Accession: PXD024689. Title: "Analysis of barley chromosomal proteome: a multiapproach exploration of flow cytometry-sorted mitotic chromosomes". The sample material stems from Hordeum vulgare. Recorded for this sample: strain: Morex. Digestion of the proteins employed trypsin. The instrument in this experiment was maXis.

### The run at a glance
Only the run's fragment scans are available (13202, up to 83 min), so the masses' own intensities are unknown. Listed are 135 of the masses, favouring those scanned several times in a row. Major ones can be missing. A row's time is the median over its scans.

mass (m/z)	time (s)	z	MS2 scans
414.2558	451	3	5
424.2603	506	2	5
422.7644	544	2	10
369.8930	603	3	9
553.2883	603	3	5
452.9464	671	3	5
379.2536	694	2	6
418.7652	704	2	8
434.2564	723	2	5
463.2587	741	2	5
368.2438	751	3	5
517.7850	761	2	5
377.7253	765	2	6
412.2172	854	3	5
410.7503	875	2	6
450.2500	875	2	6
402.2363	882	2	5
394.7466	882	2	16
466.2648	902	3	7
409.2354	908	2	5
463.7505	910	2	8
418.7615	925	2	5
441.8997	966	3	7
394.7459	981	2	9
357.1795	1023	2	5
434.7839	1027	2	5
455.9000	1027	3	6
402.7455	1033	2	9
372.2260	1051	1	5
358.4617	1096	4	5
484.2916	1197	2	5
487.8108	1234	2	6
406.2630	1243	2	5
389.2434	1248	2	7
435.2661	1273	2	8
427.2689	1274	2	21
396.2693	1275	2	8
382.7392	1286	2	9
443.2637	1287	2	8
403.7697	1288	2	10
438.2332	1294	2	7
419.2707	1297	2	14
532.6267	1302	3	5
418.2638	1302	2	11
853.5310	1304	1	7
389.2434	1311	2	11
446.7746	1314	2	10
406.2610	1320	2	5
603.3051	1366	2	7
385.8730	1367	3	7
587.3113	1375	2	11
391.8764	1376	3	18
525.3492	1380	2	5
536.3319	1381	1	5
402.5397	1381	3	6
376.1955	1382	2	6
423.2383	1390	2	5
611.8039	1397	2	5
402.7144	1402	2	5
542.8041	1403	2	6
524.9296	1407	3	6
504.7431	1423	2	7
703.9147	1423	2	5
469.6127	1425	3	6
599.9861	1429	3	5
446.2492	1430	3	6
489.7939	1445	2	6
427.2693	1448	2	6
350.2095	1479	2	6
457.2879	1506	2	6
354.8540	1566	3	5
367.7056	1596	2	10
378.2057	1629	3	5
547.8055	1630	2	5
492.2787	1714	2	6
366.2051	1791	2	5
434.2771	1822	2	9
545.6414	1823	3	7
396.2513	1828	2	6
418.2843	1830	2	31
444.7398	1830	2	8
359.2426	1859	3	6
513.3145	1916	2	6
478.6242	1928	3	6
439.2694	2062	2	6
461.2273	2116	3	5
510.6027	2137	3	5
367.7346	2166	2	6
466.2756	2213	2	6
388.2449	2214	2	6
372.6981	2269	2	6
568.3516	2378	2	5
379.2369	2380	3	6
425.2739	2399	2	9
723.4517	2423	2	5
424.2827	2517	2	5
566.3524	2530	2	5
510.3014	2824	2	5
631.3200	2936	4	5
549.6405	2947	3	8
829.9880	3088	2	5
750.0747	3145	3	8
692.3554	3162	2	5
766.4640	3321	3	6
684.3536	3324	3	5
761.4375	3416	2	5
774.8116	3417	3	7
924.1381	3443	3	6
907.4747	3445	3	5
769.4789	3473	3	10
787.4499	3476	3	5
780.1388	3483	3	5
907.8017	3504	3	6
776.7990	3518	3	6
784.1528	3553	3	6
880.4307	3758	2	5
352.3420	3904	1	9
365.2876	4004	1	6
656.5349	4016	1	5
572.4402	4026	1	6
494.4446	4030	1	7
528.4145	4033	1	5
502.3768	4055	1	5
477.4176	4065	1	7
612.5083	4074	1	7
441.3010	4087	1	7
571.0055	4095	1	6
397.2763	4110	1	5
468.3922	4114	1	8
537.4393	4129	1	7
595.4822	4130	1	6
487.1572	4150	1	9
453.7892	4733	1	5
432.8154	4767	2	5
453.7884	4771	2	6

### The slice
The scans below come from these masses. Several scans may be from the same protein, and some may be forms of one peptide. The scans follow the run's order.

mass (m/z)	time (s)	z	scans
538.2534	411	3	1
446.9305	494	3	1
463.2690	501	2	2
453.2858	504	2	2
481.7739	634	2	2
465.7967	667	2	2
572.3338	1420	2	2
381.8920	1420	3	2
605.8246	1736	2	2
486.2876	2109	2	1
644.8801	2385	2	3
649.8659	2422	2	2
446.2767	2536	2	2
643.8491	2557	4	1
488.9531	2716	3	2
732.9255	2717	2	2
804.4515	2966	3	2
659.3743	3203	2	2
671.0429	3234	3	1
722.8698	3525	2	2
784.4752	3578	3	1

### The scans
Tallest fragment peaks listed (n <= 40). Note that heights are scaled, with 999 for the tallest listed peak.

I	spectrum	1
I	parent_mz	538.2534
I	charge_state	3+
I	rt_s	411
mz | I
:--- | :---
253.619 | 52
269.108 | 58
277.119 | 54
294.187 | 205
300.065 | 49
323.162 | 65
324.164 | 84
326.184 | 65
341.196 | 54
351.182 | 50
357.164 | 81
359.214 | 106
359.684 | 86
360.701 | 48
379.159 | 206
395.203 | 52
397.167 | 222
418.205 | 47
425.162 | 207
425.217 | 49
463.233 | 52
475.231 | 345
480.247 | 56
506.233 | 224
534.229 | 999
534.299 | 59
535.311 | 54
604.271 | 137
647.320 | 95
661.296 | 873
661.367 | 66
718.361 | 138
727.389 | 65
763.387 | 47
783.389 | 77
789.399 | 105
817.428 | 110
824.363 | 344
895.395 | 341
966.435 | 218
Possible sequences:
1) HMQHIAAYGEGNER 99%
Protein: Glutamine synthetase (LOC123449274, A0A8I6Y8P0)
Assignments:
- 534.229: b4
- 661.296: y6
- 475.231: y4
- 824.363: y7
- 895.395: y8
- 506.233: a4
- 397.167: b3
- 966.435: y9
- 379.159: b3-H2O
- 718.361: b6
- 604.271: y5
- 789.399: b7
- 647.320: b5
- 359.684: b6++
- 324.164: b5++
- 269.108: b2
- 395.203: b7++
- 418.205: y3

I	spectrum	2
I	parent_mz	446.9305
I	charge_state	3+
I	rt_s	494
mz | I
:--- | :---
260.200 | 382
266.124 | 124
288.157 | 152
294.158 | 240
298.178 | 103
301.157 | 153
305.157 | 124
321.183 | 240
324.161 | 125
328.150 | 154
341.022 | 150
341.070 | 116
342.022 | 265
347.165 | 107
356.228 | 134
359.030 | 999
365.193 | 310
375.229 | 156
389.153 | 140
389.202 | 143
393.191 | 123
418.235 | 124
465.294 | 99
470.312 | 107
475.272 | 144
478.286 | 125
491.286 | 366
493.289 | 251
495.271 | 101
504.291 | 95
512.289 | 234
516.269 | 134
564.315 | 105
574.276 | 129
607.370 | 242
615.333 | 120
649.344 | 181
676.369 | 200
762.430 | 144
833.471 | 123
Possible sequences:
1) VLVGHALHHDLK 90%
Protein: RNA exonuclease 4 (LOC123412897, A0A8I6YPL4)
Assignments:
- 260.200: y2
- 512.289: y4
- 649.344: y5
- 375.229: y3
- 762.430: y6
- 833.471: y7

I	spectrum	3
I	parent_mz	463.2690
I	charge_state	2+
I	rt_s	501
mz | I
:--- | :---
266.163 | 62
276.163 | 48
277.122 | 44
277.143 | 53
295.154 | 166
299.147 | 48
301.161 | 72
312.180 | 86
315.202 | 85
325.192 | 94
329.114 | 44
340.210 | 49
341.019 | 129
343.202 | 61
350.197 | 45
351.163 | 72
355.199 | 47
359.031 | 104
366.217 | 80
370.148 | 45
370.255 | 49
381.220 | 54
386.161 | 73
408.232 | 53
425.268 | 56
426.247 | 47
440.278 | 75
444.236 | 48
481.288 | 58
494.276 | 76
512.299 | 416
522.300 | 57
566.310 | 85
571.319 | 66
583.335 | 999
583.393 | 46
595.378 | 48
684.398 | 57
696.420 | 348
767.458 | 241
Possible sequences:
1) SAALASIHR 99%
Protein: STI1 domain-containing protein (LOC123406222, A0A8I6YKD5)
Assignments:
- 583.335: y5
- 512.299: y4
- 696.420: y6
- 767.458: y7
- 295.154: y2-NH3
- 325.192: b4-H2O
- 312.180: y2
- 566.310: y5-NH3
- 343.202: b4
- 425.268: y3

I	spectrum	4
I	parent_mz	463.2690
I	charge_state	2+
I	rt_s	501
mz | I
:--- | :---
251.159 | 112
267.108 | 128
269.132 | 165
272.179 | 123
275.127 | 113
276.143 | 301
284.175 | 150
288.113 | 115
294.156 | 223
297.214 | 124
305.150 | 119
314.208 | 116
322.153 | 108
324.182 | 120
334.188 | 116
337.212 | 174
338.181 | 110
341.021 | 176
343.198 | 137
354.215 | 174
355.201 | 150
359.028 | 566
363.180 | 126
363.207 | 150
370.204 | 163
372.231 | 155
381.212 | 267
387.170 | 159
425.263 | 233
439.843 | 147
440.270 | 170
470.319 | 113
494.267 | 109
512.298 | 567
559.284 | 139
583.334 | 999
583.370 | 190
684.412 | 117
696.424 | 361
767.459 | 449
The same precursor as scan 3 and at about the same time. Shared peaks include that scan's b4, y3, y4, y5, y6 and y7.
Possible sequences:
1) SAALASIHR 99%
Protein: STI1 domain-containing protein (LOC123406222, A0A8I6YKD5)
Assignments:
- 583.334: y5
- 512.298: y4
- 767.459: y7
- 696.424: y6
- 425.263: y3
- 343.198: b4

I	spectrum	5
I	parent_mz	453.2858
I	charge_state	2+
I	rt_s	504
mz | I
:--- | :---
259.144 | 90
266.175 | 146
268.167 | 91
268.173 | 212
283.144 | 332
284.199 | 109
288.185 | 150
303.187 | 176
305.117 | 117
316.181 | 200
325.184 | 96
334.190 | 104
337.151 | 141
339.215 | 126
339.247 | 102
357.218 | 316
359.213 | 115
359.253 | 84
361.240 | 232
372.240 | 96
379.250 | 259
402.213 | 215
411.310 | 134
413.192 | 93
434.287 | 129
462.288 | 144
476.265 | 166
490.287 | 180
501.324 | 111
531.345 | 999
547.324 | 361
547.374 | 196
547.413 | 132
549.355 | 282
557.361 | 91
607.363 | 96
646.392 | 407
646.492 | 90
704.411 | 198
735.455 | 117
Possible sequences:
1) GIIKHPVAA 98%
Protein: DNA replication licensing factor MCM2 (LOC123442642, A0A8I6W6Q7)
Assignments:
- 531.345: b5-H2O
- 357.218: y4
- 549.355: b5
- 379.250: IKH internal
- 266.175: b5-H2O++
- 462.288: KHPV internal
- 735.455: y7
- 284.199: b3
- 334.190: HPV internal
- 268.167: PVA internal

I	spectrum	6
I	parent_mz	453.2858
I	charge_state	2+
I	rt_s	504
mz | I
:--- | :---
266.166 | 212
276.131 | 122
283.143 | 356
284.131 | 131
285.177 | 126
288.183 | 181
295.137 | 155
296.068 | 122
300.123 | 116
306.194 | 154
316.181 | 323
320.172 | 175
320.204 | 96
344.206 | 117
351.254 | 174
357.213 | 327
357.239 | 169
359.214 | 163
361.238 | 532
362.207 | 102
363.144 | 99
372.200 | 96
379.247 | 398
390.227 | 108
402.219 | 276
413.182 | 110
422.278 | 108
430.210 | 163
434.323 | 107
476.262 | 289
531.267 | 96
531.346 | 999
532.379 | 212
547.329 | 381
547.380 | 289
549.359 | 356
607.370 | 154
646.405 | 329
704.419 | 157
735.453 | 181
Same precursor as scan 5 and at about the same time. The peaks in common include scan 5's b5, y4 and y7.
Possible sequences:
1) GIIKHPVAA 90%
Protein: DNA replication licensing factor MCM2 (LOC123442642, A0A8I6W6Q7)
Assignments:
- 531.346: b5-H2O
- 379.247: IKH internal
- 549.359: b5
- 646.405: b6
- 357.213: y4
- 735.453: y7

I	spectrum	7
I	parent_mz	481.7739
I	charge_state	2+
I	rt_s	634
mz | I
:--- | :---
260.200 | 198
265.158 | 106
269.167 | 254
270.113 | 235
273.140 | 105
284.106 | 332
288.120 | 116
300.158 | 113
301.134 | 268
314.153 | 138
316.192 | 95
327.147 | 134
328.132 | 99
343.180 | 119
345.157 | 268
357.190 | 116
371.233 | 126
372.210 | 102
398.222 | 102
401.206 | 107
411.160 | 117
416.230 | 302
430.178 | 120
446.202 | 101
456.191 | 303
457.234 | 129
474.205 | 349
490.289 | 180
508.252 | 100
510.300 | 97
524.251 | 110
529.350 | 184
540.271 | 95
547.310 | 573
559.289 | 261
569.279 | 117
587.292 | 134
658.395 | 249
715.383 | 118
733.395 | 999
Possible sequences:
1) TKWGTEIK 99%
Protein: BAG domain-containing protein (LOC123407391, A0A8I6YXT0)
Assignments:
- 733.395: y6
- 547.310: y5
- 416.230: b3
- 345.157: WGT internal
- 260.200: y2
- 490.289: y4
- 327.147: WGT-H2O internal
- 371.233: y3-H2O
- 715.383: y6-H2O
- 288.120: GTE internal
- 401.206: GTEI internal
- 265.158: y5-H2O++
- 372.210: y3-NH3
- 398.222: b3-H2O

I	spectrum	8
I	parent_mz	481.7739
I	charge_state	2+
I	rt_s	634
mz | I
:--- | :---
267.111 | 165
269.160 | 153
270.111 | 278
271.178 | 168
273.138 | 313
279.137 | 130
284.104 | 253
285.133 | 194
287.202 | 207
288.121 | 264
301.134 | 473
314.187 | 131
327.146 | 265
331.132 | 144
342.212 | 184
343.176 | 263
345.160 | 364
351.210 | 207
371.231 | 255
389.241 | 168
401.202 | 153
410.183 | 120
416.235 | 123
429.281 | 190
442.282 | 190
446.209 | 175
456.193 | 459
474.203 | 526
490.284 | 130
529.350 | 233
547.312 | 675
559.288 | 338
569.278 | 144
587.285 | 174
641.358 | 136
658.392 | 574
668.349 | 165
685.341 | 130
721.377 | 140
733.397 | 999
Same precursor as scan 7 and at about the same time. Shared peaks include that scan's b3, y4, y5 and y6.
Possible sequences:
1) TKWGTEIK 98%
Protein: BAG domain-containing protein (LOC123407391, A0A8I6YXT0)
Assignments:
- 733.397: y6
- 547.312: y5
- 474.203: WGTE internal
- 345.160: WGT internal
- 270.111: GTE-H2O internal
- 327.146: WGT-H2O internal
- 288.121: GTE internal
- 343.176: b6-H2O++
- 371.231: y3-H2O
- 389.241: y3
- 279.137: b5-NH3++
- 685.341: b6-H2O
- 490.284: y4
- 416.235: b3

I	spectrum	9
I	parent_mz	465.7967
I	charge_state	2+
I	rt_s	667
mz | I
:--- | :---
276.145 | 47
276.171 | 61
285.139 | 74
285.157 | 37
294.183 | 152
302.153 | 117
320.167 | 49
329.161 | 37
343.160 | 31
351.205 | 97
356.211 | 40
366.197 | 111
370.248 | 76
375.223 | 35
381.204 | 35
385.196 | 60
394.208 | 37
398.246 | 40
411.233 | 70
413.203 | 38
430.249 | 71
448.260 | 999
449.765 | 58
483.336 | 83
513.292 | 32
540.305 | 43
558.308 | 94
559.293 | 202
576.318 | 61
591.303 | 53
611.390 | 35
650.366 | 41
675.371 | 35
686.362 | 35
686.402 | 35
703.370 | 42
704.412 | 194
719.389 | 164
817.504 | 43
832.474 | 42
Possible sequences:
1) LLKQPGFK 99%
Protein: Stem 28 kDa glycoprotein (LOC123449954, A0A8I6YBA2)
Assignments:
- 448.260: y4
- 559.293: y5-NH3
- 704.412: y6
- 294.183: y2
- 302.153: PGF internal
- 351.205: y3
- 483.336: b4
- 370.248: LKQ internal
- 430.249: y4-H2O
- 276.171: y2-H2O
- 576.318: y5
- 817.504: y7

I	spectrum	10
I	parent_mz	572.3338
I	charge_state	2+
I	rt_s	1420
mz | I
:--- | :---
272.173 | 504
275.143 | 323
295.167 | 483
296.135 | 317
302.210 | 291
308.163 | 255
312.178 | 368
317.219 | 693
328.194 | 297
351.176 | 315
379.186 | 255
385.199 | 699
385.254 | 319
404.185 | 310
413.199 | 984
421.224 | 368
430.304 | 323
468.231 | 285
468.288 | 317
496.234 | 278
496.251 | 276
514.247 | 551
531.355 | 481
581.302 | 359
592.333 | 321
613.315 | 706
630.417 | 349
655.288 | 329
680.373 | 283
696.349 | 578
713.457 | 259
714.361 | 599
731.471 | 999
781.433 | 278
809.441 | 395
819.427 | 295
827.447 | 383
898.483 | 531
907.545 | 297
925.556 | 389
Possible sequences:
1) AFGHTVTIAVK 99%
Protein: YTH domain-containing family protein (LOC123449490, F2DLQ7)
Assignments:
- 731.471: y7
- 413.199: b4
- 613.315: b6
- 385.199: a4
- 317.219: y3
- 714.361: b7
- 696.349: b7-H2O
- 514.247: b5
- 898.483: b9
- 531.355: y5
- 809.441: b8-H2O
- 925.556: y9
- 827.447: b8
- 630.417: y6
- 430.304: y4
- 296.135: GHT internal
- 907.545: y9-H2O
- 496.234: b5-H2O
- 713.457: y7-H2O

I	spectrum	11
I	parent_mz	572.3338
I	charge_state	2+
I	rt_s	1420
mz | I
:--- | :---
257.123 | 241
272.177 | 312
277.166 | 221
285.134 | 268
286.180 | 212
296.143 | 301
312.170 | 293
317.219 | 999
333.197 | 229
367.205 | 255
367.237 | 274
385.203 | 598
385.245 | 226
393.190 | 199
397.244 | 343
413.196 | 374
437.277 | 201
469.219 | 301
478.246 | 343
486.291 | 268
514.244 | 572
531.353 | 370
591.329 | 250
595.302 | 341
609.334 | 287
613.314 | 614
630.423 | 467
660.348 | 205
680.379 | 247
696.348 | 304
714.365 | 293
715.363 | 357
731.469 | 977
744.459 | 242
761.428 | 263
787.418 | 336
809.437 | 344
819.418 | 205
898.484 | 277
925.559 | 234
The same precursor as scan 10 and at about the same time. The peaks in common include that scan's b6, b7, b9, y3, y5, y6, y7 and y9.
Possible sequences:
1) AFGHTVTIAVK 99%
Protein: YTH domain-containing family protein (LOC123449490, F2DLQ7)
Assignments:
- 317.219: y3
- 731.469: y7
- 613.314: b6
- 385.203: a4
- 514.244: b5
- 630.423: y6
- 413.196: b4
- 531.353: y5
- 809.437: b8-H2O
- 595.302: b6-H2O
- 696.348: b7-H2O
- 714.365: b7
- 898.484: b9
- 925.559: y9
- 385.245: VTIA internal
- 286.180: TIA internal

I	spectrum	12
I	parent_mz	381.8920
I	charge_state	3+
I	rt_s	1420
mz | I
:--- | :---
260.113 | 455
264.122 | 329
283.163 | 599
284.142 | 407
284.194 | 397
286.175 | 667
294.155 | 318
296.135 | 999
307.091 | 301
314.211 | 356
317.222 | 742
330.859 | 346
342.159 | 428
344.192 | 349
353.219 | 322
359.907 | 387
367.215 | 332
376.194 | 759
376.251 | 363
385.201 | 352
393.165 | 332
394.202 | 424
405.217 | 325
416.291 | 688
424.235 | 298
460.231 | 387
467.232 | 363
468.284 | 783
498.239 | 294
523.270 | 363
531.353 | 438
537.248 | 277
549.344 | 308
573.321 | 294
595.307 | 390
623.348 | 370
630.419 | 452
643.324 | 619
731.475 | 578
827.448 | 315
The same neutral mass as scan 10, at another charge and at about the same time. Recurring here: scan 10's b8, y3, y5, y6 and y7.
Possible sequences:
1) AFGHTVTIAVK 90%
Protein: YTH domain-containing family protein (LOC123449490, F2DLQ7)
Assignments:
- 317.222: y3
- 731.475: y7
- 630.419: y6
- 531.353: y5
- 595.307: b6-H2O
- 405.217: b8-H2O++
- 827.448: b8

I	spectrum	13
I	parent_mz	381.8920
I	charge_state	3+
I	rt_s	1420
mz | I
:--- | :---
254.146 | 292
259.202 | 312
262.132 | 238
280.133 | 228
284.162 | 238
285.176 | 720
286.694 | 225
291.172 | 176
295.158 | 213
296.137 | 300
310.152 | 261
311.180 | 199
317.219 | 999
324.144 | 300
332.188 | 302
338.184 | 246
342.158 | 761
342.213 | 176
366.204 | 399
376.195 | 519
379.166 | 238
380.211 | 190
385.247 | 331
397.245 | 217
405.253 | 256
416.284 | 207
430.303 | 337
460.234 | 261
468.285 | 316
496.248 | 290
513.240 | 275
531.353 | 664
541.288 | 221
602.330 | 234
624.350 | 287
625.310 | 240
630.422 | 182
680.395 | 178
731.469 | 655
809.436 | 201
Same precursor as scan 12 and at about the same time. The peaks in common include scan 12's y3, y5, y6 and y7.
Possible sequences:
1) AFGHTVTIAVK 99%
Protein: YTH domain-containing family protein (LOC123449490, F2DLQ7)
Assignments:
- 317.219: y3
- 342.158: FGH internal
- 531.353: y5
- 731.469: y7
- 430.303: y4
- 385.247: VTIA internal
- 296.137: GHT internal
- 338.184: HTV internal
- 809.436: b8-H2O
- 630.422: y6

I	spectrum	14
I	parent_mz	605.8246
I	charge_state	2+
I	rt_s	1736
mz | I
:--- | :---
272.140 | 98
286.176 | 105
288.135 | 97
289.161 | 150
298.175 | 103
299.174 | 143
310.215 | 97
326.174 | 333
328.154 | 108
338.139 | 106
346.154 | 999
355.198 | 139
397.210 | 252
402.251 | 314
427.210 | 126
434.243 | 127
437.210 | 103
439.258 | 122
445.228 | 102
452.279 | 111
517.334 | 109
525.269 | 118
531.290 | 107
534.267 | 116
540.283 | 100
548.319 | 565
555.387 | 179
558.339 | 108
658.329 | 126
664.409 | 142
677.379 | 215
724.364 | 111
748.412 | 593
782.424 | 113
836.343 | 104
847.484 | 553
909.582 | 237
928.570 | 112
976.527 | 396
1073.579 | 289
Possible sequences:
1) HPEVAQFLGGR 99%
Protein: Damage-control phosphatase ARMT1-like metal-binding domain-containing protein (LOC123412722, A0A8I6YLH5)
Assignments:
- 346.154: b3-H2O
- 748.412: y7
- 847.484: y8
- 976.527: y9
- 326.174: PEV internal
- 402.251: y4
- 1073.579: y10
- 397.210: PEVA internal
- 677.379: y6
- 289.161: y3
- 299.174: VAQ internal
- 525.269: PEVAQ internal
- 534.267: b5
- 445.228: b4-H2O
- 272.140: y3-NH3

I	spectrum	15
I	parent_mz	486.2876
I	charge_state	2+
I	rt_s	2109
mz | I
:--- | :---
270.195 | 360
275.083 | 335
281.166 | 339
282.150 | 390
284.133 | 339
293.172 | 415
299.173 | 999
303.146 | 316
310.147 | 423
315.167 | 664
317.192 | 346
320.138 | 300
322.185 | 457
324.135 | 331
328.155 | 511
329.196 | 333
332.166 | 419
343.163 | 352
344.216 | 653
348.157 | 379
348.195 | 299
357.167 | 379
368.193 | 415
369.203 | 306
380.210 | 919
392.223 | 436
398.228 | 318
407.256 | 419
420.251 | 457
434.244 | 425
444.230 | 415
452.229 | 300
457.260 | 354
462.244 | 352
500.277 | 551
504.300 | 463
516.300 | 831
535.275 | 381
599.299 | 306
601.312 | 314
Possible sequences: unknown

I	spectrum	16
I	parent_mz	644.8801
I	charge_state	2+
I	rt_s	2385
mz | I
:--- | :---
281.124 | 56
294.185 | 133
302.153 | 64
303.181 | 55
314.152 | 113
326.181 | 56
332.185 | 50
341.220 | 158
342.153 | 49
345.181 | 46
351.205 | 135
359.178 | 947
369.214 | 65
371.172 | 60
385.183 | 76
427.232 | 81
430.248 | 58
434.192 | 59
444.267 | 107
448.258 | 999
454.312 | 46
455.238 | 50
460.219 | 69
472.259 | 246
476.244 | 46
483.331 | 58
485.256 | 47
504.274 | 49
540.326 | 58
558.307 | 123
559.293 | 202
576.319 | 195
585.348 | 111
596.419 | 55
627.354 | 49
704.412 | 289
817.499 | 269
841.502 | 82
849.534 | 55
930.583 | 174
Compared with scan 9, the neutral mass is about 358.17 Da heavier. The peaks in common include scan 9's y2, y3, y4, y5, y6 and y7. Shifted by that mass: that scan's b4 to 841.502 (b7 here).
Possible sequences:
1) MNLLLKQPGFK 99%
Protein: Stem 28 kDa glycoprotein (LOC123449954, A0A8I6YBA2)
Assignments:
- 448.258: y4
- 359.178: b3
- 704.412: y6
- 817.499: y7
- 472.259: b4
- 559.293: y5-NH3
- 576.319: y5
- 930.583: y8
- 341.220: NLL internal
- 351.205: y3
- 294.185: y2
- 585.348: b5
- 444.267: a4
- 841.502: b7
- 302.153: PGF internal
- 430.248: y4-H2O
- 483.331: LLKQ internal
- 455.238: b4-NH3
- 342.153: b3-NH3

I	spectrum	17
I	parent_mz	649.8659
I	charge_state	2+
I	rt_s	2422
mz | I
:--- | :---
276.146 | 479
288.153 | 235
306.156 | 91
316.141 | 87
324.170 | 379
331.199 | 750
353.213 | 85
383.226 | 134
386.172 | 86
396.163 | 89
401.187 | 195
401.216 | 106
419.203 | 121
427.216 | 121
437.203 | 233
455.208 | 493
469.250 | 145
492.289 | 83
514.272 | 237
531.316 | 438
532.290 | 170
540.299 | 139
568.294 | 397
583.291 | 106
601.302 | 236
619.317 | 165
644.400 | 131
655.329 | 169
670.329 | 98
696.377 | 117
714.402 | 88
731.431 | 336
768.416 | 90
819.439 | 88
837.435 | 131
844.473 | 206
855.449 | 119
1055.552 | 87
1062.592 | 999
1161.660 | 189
Possible sequences:
1) HVSMISISLSPK 99%
Protein: DNA/RNA-binding protein Alba-like domain-containing protein (LOC123449533, A0A8I6Y3M0)
Assignments:
- 1062.592: y10
- 331.199: y3
- 455.208: b4
- 531.316: y5
- 568.294: b5
- 324.170: b3
- 731.431: y7
- 437.203: b4-H2O
- 1161.660: y11
- 655.329: b6
- 540.299: a5
- 644.400: y6
- 837.435: b8-H2O
- 427.216: a4
- 855.449: b8
- 306.156: b3-H2O
- 768.416: b7
- 714.402: y7-NH3
- 1055.552: b10

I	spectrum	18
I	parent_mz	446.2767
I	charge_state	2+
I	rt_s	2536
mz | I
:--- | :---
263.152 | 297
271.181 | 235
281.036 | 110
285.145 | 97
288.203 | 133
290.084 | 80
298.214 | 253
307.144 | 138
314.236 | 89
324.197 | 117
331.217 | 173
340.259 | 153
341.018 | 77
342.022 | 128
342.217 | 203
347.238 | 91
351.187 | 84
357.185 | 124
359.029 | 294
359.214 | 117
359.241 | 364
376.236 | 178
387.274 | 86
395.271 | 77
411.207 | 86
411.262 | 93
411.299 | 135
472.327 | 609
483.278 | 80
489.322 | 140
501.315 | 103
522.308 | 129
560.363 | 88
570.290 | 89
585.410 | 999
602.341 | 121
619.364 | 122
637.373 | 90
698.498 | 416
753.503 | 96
Possible sequences: not identified

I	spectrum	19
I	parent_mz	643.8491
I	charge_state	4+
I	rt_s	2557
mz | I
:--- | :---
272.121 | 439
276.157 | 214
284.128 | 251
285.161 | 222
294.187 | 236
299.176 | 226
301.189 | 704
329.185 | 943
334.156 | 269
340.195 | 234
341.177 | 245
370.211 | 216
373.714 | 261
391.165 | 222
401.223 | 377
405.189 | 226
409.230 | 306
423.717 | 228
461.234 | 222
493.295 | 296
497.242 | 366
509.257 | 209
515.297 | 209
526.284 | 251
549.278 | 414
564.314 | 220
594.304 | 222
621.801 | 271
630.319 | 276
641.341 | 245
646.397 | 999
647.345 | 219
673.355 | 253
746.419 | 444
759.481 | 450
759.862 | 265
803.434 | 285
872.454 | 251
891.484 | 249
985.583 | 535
Possible sequences:
1) SGAIGQIDHAHISKGDPEIGMLVVK 60%
2) anything else 40%
Protein: phosphoribosylformylglycinamidine synthase (LOC123430898, A0A287F8R5), if the peptide is right
Assignments:
- 646.397: y6
- 329.185: b4
- 301.189: a4
- 985.583: y9
- 759.481: y7
- 401.223: GMLV internal
- 497.242: b6-NH3
- 493.295: y9++
- 641.341: PEIGML internal
- 299.176: IGQ internal
- 370.211: AIGQ internal

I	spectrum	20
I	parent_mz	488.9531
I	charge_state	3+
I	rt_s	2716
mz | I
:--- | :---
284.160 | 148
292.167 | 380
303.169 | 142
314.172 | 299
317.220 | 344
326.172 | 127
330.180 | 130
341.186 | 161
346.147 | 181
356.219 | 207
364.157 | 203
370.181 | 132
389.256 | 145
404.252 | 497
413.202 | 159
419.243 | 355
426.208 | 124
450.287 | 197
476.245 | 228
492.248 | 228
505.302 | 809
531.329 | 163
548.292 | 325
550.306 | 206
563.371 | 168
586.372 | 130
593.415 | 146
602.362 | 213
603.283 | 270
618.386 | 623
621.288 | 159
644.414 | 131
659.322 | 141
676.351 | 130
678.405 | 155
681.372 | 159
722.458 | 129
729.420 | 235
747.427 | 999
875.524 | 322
Possible sequences:
1) LIEAYKELTSLGK 99%
Protein: protein-disulfide reductase (LOC123427791, A0A8I7B831)
Assignments:
- 747.427: y7
- 505.302: y5
- 618.386: y6
- 404.252: y4
- 292.167: YK internal
- 317.220: y3
- 875.524: y8
- 314.172: IEA internal
- 729.420: y7-H2O
- 492.248: EAYK internal
- 356.219: b3

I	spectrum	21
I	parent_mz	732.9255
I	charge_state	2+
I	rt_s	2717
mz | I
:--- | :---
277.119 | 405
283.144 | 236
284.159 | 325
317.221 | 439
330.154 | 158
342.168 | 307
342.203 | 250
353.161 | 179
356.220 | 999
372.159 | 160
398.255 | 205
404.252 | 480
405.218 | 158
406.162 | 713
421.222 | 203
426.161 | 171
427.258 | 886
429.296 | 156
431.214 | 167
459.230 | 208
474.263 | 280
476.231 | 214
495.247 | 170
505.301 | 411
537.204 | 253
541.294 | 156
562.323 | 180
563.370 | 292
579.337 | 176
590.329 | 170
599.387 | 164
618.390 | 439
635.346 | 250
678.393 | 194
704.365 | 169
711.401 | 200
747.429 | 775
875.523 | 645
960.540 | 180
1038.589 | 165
Same neutral mass as scan 20, at another charge and at about the same time. Recurring here: scan 20's b3, y3, y4, y5, y6, y7 and y8.
Possible sequences:
1) LIEAYKELTSLGK 99%
Protein: protein-disulfide reductase (LOC123427791, A0A8I7B831)
Assignments:
- 356.220: b3
- 427.258: b4
- 747.429: y7
- 875.523: y8
- 404.252: y4
- 317.221: y3
- 618.390: y6
- 505.301: y5
- 960.540: b8
- 431.214: ELTS internal
- 1038.589: y9

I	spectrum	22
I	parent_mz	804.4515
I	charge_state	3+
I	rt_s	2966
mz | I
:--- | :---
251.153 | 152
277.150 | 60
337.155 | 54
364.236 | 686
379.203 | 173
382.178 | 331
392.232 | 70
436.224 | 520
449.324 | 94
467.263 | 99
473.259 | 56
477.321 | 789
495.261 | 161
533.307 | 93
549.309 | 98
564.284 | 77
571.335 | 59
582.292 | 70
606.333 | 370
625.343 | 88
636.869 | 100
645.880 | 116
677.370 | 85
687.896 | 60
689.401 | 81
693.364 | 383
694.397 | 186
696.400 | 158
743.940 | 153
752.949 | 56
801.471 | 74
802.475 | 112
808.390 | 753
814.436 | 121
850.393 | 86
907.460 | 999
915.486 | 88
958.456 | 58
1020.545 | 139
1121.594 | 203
Possible sequences: not identified

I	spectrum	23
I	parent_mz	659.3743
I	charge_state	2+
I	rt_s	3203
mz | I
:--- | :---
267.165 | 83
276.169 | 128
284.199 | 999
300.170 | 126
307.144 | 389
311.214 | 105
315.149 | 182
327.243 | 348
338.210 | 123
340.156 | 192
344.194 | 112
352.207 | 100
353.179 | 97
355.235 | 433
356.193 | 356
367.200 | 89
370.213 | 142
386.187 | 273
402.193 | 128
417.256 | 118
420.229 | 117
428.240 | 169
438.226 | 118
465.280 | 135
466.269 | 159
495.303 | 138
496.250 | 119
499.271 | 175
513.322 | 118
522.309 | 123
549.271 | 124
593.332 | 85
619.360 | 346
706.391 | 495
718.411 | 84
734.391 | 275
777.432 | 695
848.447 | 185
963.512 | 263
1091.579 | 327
Possible sequences:
1) LLGAWASPFVTR 99%
Protein: glutathione transferase (F2DG21)
Assignments:
- 284.199: b3
- 777.432: y7
- 706.391: y6
- 355.235: b4
- 327.243: a4
- 619.360: y5
- 1091.579: y10
- 386.187: GAWA internal
- 963.512: y8
- 315.149: GAW internal
- 276.169: y2
- 522.309: y4

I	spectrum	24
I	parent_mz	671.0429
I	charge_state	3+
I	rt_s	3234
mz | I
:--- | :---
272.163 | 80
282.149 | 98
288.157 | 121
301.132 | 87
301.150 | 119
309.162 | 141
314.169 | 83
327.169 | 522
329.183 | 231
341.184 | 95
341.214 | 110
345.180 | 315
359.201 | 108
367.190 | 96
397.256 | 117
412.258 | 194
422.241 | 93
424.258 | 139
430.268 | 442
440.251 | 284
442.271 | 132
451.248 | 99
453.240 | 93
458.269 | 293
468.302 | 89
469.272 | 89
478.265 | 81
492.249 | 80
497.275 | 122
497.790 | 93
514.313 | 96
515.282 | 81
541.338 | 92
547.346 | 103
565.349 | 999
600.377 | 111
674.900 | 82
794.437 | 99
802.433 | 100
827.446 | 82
Possible sequences:
1) SVTGLGLVSDVFRDPAHLK 90%
Protein: amidophosphoribosyltransferase (LOC123444768, A0A8I6WUH4)
Assignments:
- 565.349: y5
- 327.169: b4-H2O
- 430.268: a5
- 345.180: b4
- 458.269: b5
- 440.251: b5-H2O
- 329.183: TGLG internal
- 497.275: b6-H2O
- 288.157: b3
- 397.256: y3
- 468.302: y4
- 515.282: b6
- 272.163: TGL internal

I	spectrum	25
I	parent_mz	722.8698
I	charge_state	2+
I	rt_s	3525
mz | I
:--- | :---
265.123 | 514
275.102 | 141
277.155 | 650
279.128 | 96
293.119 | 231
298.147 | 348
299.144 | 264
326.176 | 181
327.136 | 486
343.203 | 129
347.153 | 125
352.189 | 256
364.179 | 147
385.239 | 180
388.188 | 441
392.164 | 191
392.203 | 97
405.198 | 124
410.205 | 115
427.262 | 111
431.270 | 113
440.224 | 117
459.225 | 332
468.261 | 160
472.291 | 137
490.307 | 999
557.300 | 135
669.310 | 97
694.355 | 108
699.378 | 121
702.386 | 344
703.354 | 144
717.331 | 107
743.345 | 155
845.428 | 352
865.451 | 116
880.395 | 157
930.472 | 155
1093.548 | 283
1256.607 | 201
Possible sequences:
1) TFKLPDPMYYIG 90%
Protein: Stem 28 kDa glycoprotein (LOC123449954, A0A8I6YBA2)
Assignments:
- 490.307: b4
- 702.386: b6
- 1093.548: b9
- 352.189: y3
- 1256.607: b10
- 392.164: PMY internal
- 743.345: y6
- 930.472: b8
- 472.291: b4-H2O
- 440.224: YYI internal

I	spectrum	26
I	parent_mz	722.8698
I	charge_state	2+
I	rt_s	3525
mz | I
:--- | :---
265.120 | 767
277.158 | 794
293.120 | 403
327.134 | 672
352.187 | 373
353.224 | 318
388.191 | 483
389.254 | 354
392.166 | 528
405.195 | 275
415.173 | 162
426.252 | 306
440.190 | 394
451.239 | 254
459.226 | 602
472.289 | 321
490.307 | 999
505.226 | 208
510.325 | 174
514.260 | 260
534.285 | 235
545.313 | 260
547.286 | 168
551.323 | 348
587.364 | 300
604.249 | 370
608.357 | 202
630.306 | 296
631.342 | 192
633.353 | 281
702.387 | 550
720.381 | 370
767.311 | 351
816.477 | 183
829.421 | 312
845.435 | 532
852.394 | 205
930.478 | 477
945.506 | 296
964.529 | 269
The same precursor as scan 25 and at about the same time. The peaks in common include that scan's b4, b6, b8 and y3.
Possible sequences:
1) TFKLPDPMYYIG 90%
Protein: Stem 28 kDa glycoprotein (LOC123449954, A0A8I6YBA2)
Assignments:
- 490.307: b4
- 702.387: b6
- 392.166: PMY internal
- 930.478: b8
- 352.187: y3
- 604.249: PDPMY internal
- 389.254: FKL internal
- 767.311: PDPMYY internal
- 472.289: b4-H2O
- 587.364: b5
- 547.286: b9++

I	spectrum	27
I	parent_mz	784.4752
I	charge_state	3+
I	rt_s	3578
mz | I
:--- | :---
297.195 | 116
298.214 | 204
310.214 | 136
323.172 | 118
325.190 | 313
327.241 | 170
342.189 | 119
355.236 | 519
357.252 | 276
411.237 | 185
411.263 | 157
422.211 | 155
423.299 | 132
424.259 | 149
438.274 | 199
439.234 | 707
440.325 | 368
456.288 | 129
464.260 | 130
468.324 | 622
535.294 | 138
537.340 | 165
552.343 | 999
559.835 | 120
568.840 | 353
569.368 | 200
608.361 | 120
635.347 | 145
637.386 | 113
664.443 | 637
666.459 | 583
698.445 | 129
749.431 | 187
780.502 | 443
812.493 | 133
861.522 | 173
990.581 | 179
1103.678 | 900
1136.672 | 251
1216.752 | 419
Possible sequences: unknown

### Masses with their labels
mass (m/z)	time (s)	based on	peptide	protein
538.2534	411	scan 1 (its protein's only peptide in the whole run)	HMQHIAAYGEGNER	Glutamine synthetase (A0A8I6Y8P0) (rests on one peptide)
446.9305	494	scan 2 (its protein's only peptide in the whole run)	VLVGHALHHDLK	RNA exonuclease 4 (A0A8I6YPL4) (rests on one peptide)
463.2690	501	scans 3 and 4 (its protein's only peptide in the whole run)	SAALASIHR	STI1 domain-containing protein (A0A8I6YKD5) (rests on one peptide)
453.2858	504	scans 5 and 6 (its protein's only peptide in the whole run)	GIIKHPVAA	DNA replication licensing factor MCM2 (A0A8I6W6Q7) (rests on one peptide)
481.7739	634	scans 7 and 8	TKWGTEIK	BAG domain-containing protein (A0A8I6YXT0)
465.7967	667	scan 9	LLKQPGFK	Stem 28 kDa glycoprotein (A0A8I6YBA2)
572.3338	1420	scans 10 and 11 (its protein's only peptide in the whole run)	AFGHTVTIAVK	YTH domain-containing family protein (F2DLQ7) (rests on one peptide)
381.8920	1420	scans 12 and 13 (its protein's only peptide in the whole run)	AFGHTVTIAVK	YTH domain-containing family protein (F2DLQ7) (rests on one peptide)
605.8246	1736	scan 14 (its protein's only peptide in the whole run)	HPEVAQFLGGR	Damage-control phosphatase ARMT1-like metal-binding domain-containing protein (A0A8I6YLH5) (rests on one peptide)
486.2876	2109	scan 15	unlabelled	-
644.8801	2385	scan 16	MNLLLKQPGFK	Stem 28 kDa glycoprotein (A0A8I6YBA2)
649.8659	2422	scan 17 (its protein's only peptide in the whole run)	HVSMISISLSPK	DNA/RNA-binding protein Alba-like domain-containing protein (A0A8I6Y3M0) (rests on one peptide)
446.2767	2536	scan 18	unlabelled	-
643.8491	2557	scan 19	SGAIGQIDHAHISKGDPEIGMLVVK (uncertain)	phosphoribosylformylglycinamidine synthase (A0A287F8R5), if the peptide is right
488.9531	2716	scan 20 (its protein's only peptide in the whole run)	LIEAYKELTSLGK	protein-disulfide reductase (A0A8I7B831) (rests on one peptide)
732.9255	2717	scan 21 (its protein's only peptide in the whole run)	LIEAYKELTSLGK	protein-disulfide reductase (A0A8I7B831) (rests on one peptide)
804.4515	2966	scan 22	unlabelled	-
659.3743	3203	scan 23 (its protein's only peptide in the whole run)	LLGAWASPFVTR	glutathione transferase (F2DG21) (rests on one peptide)
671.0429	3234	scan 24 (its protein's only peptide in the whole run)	SVTGLGLVSDVFRDPAHLK	amidophosphoribosyltransferase (A0A8I6WUH4) (rests on one peptide)
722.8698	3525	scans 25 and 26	TFKLPDPMYYIG	Stem 28 kDa glycoprotein (A0A8I6YBA2)
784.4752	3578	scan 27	unlabelled	-

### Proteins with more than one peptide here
- Scans 9, 16, 25 and 26: 3 peptides of Stem 28 kDa glycoprotein (LOC123449954, A0A8I6YBA2). These scans cover residues 212-222 and 263-274 of its 274 residues.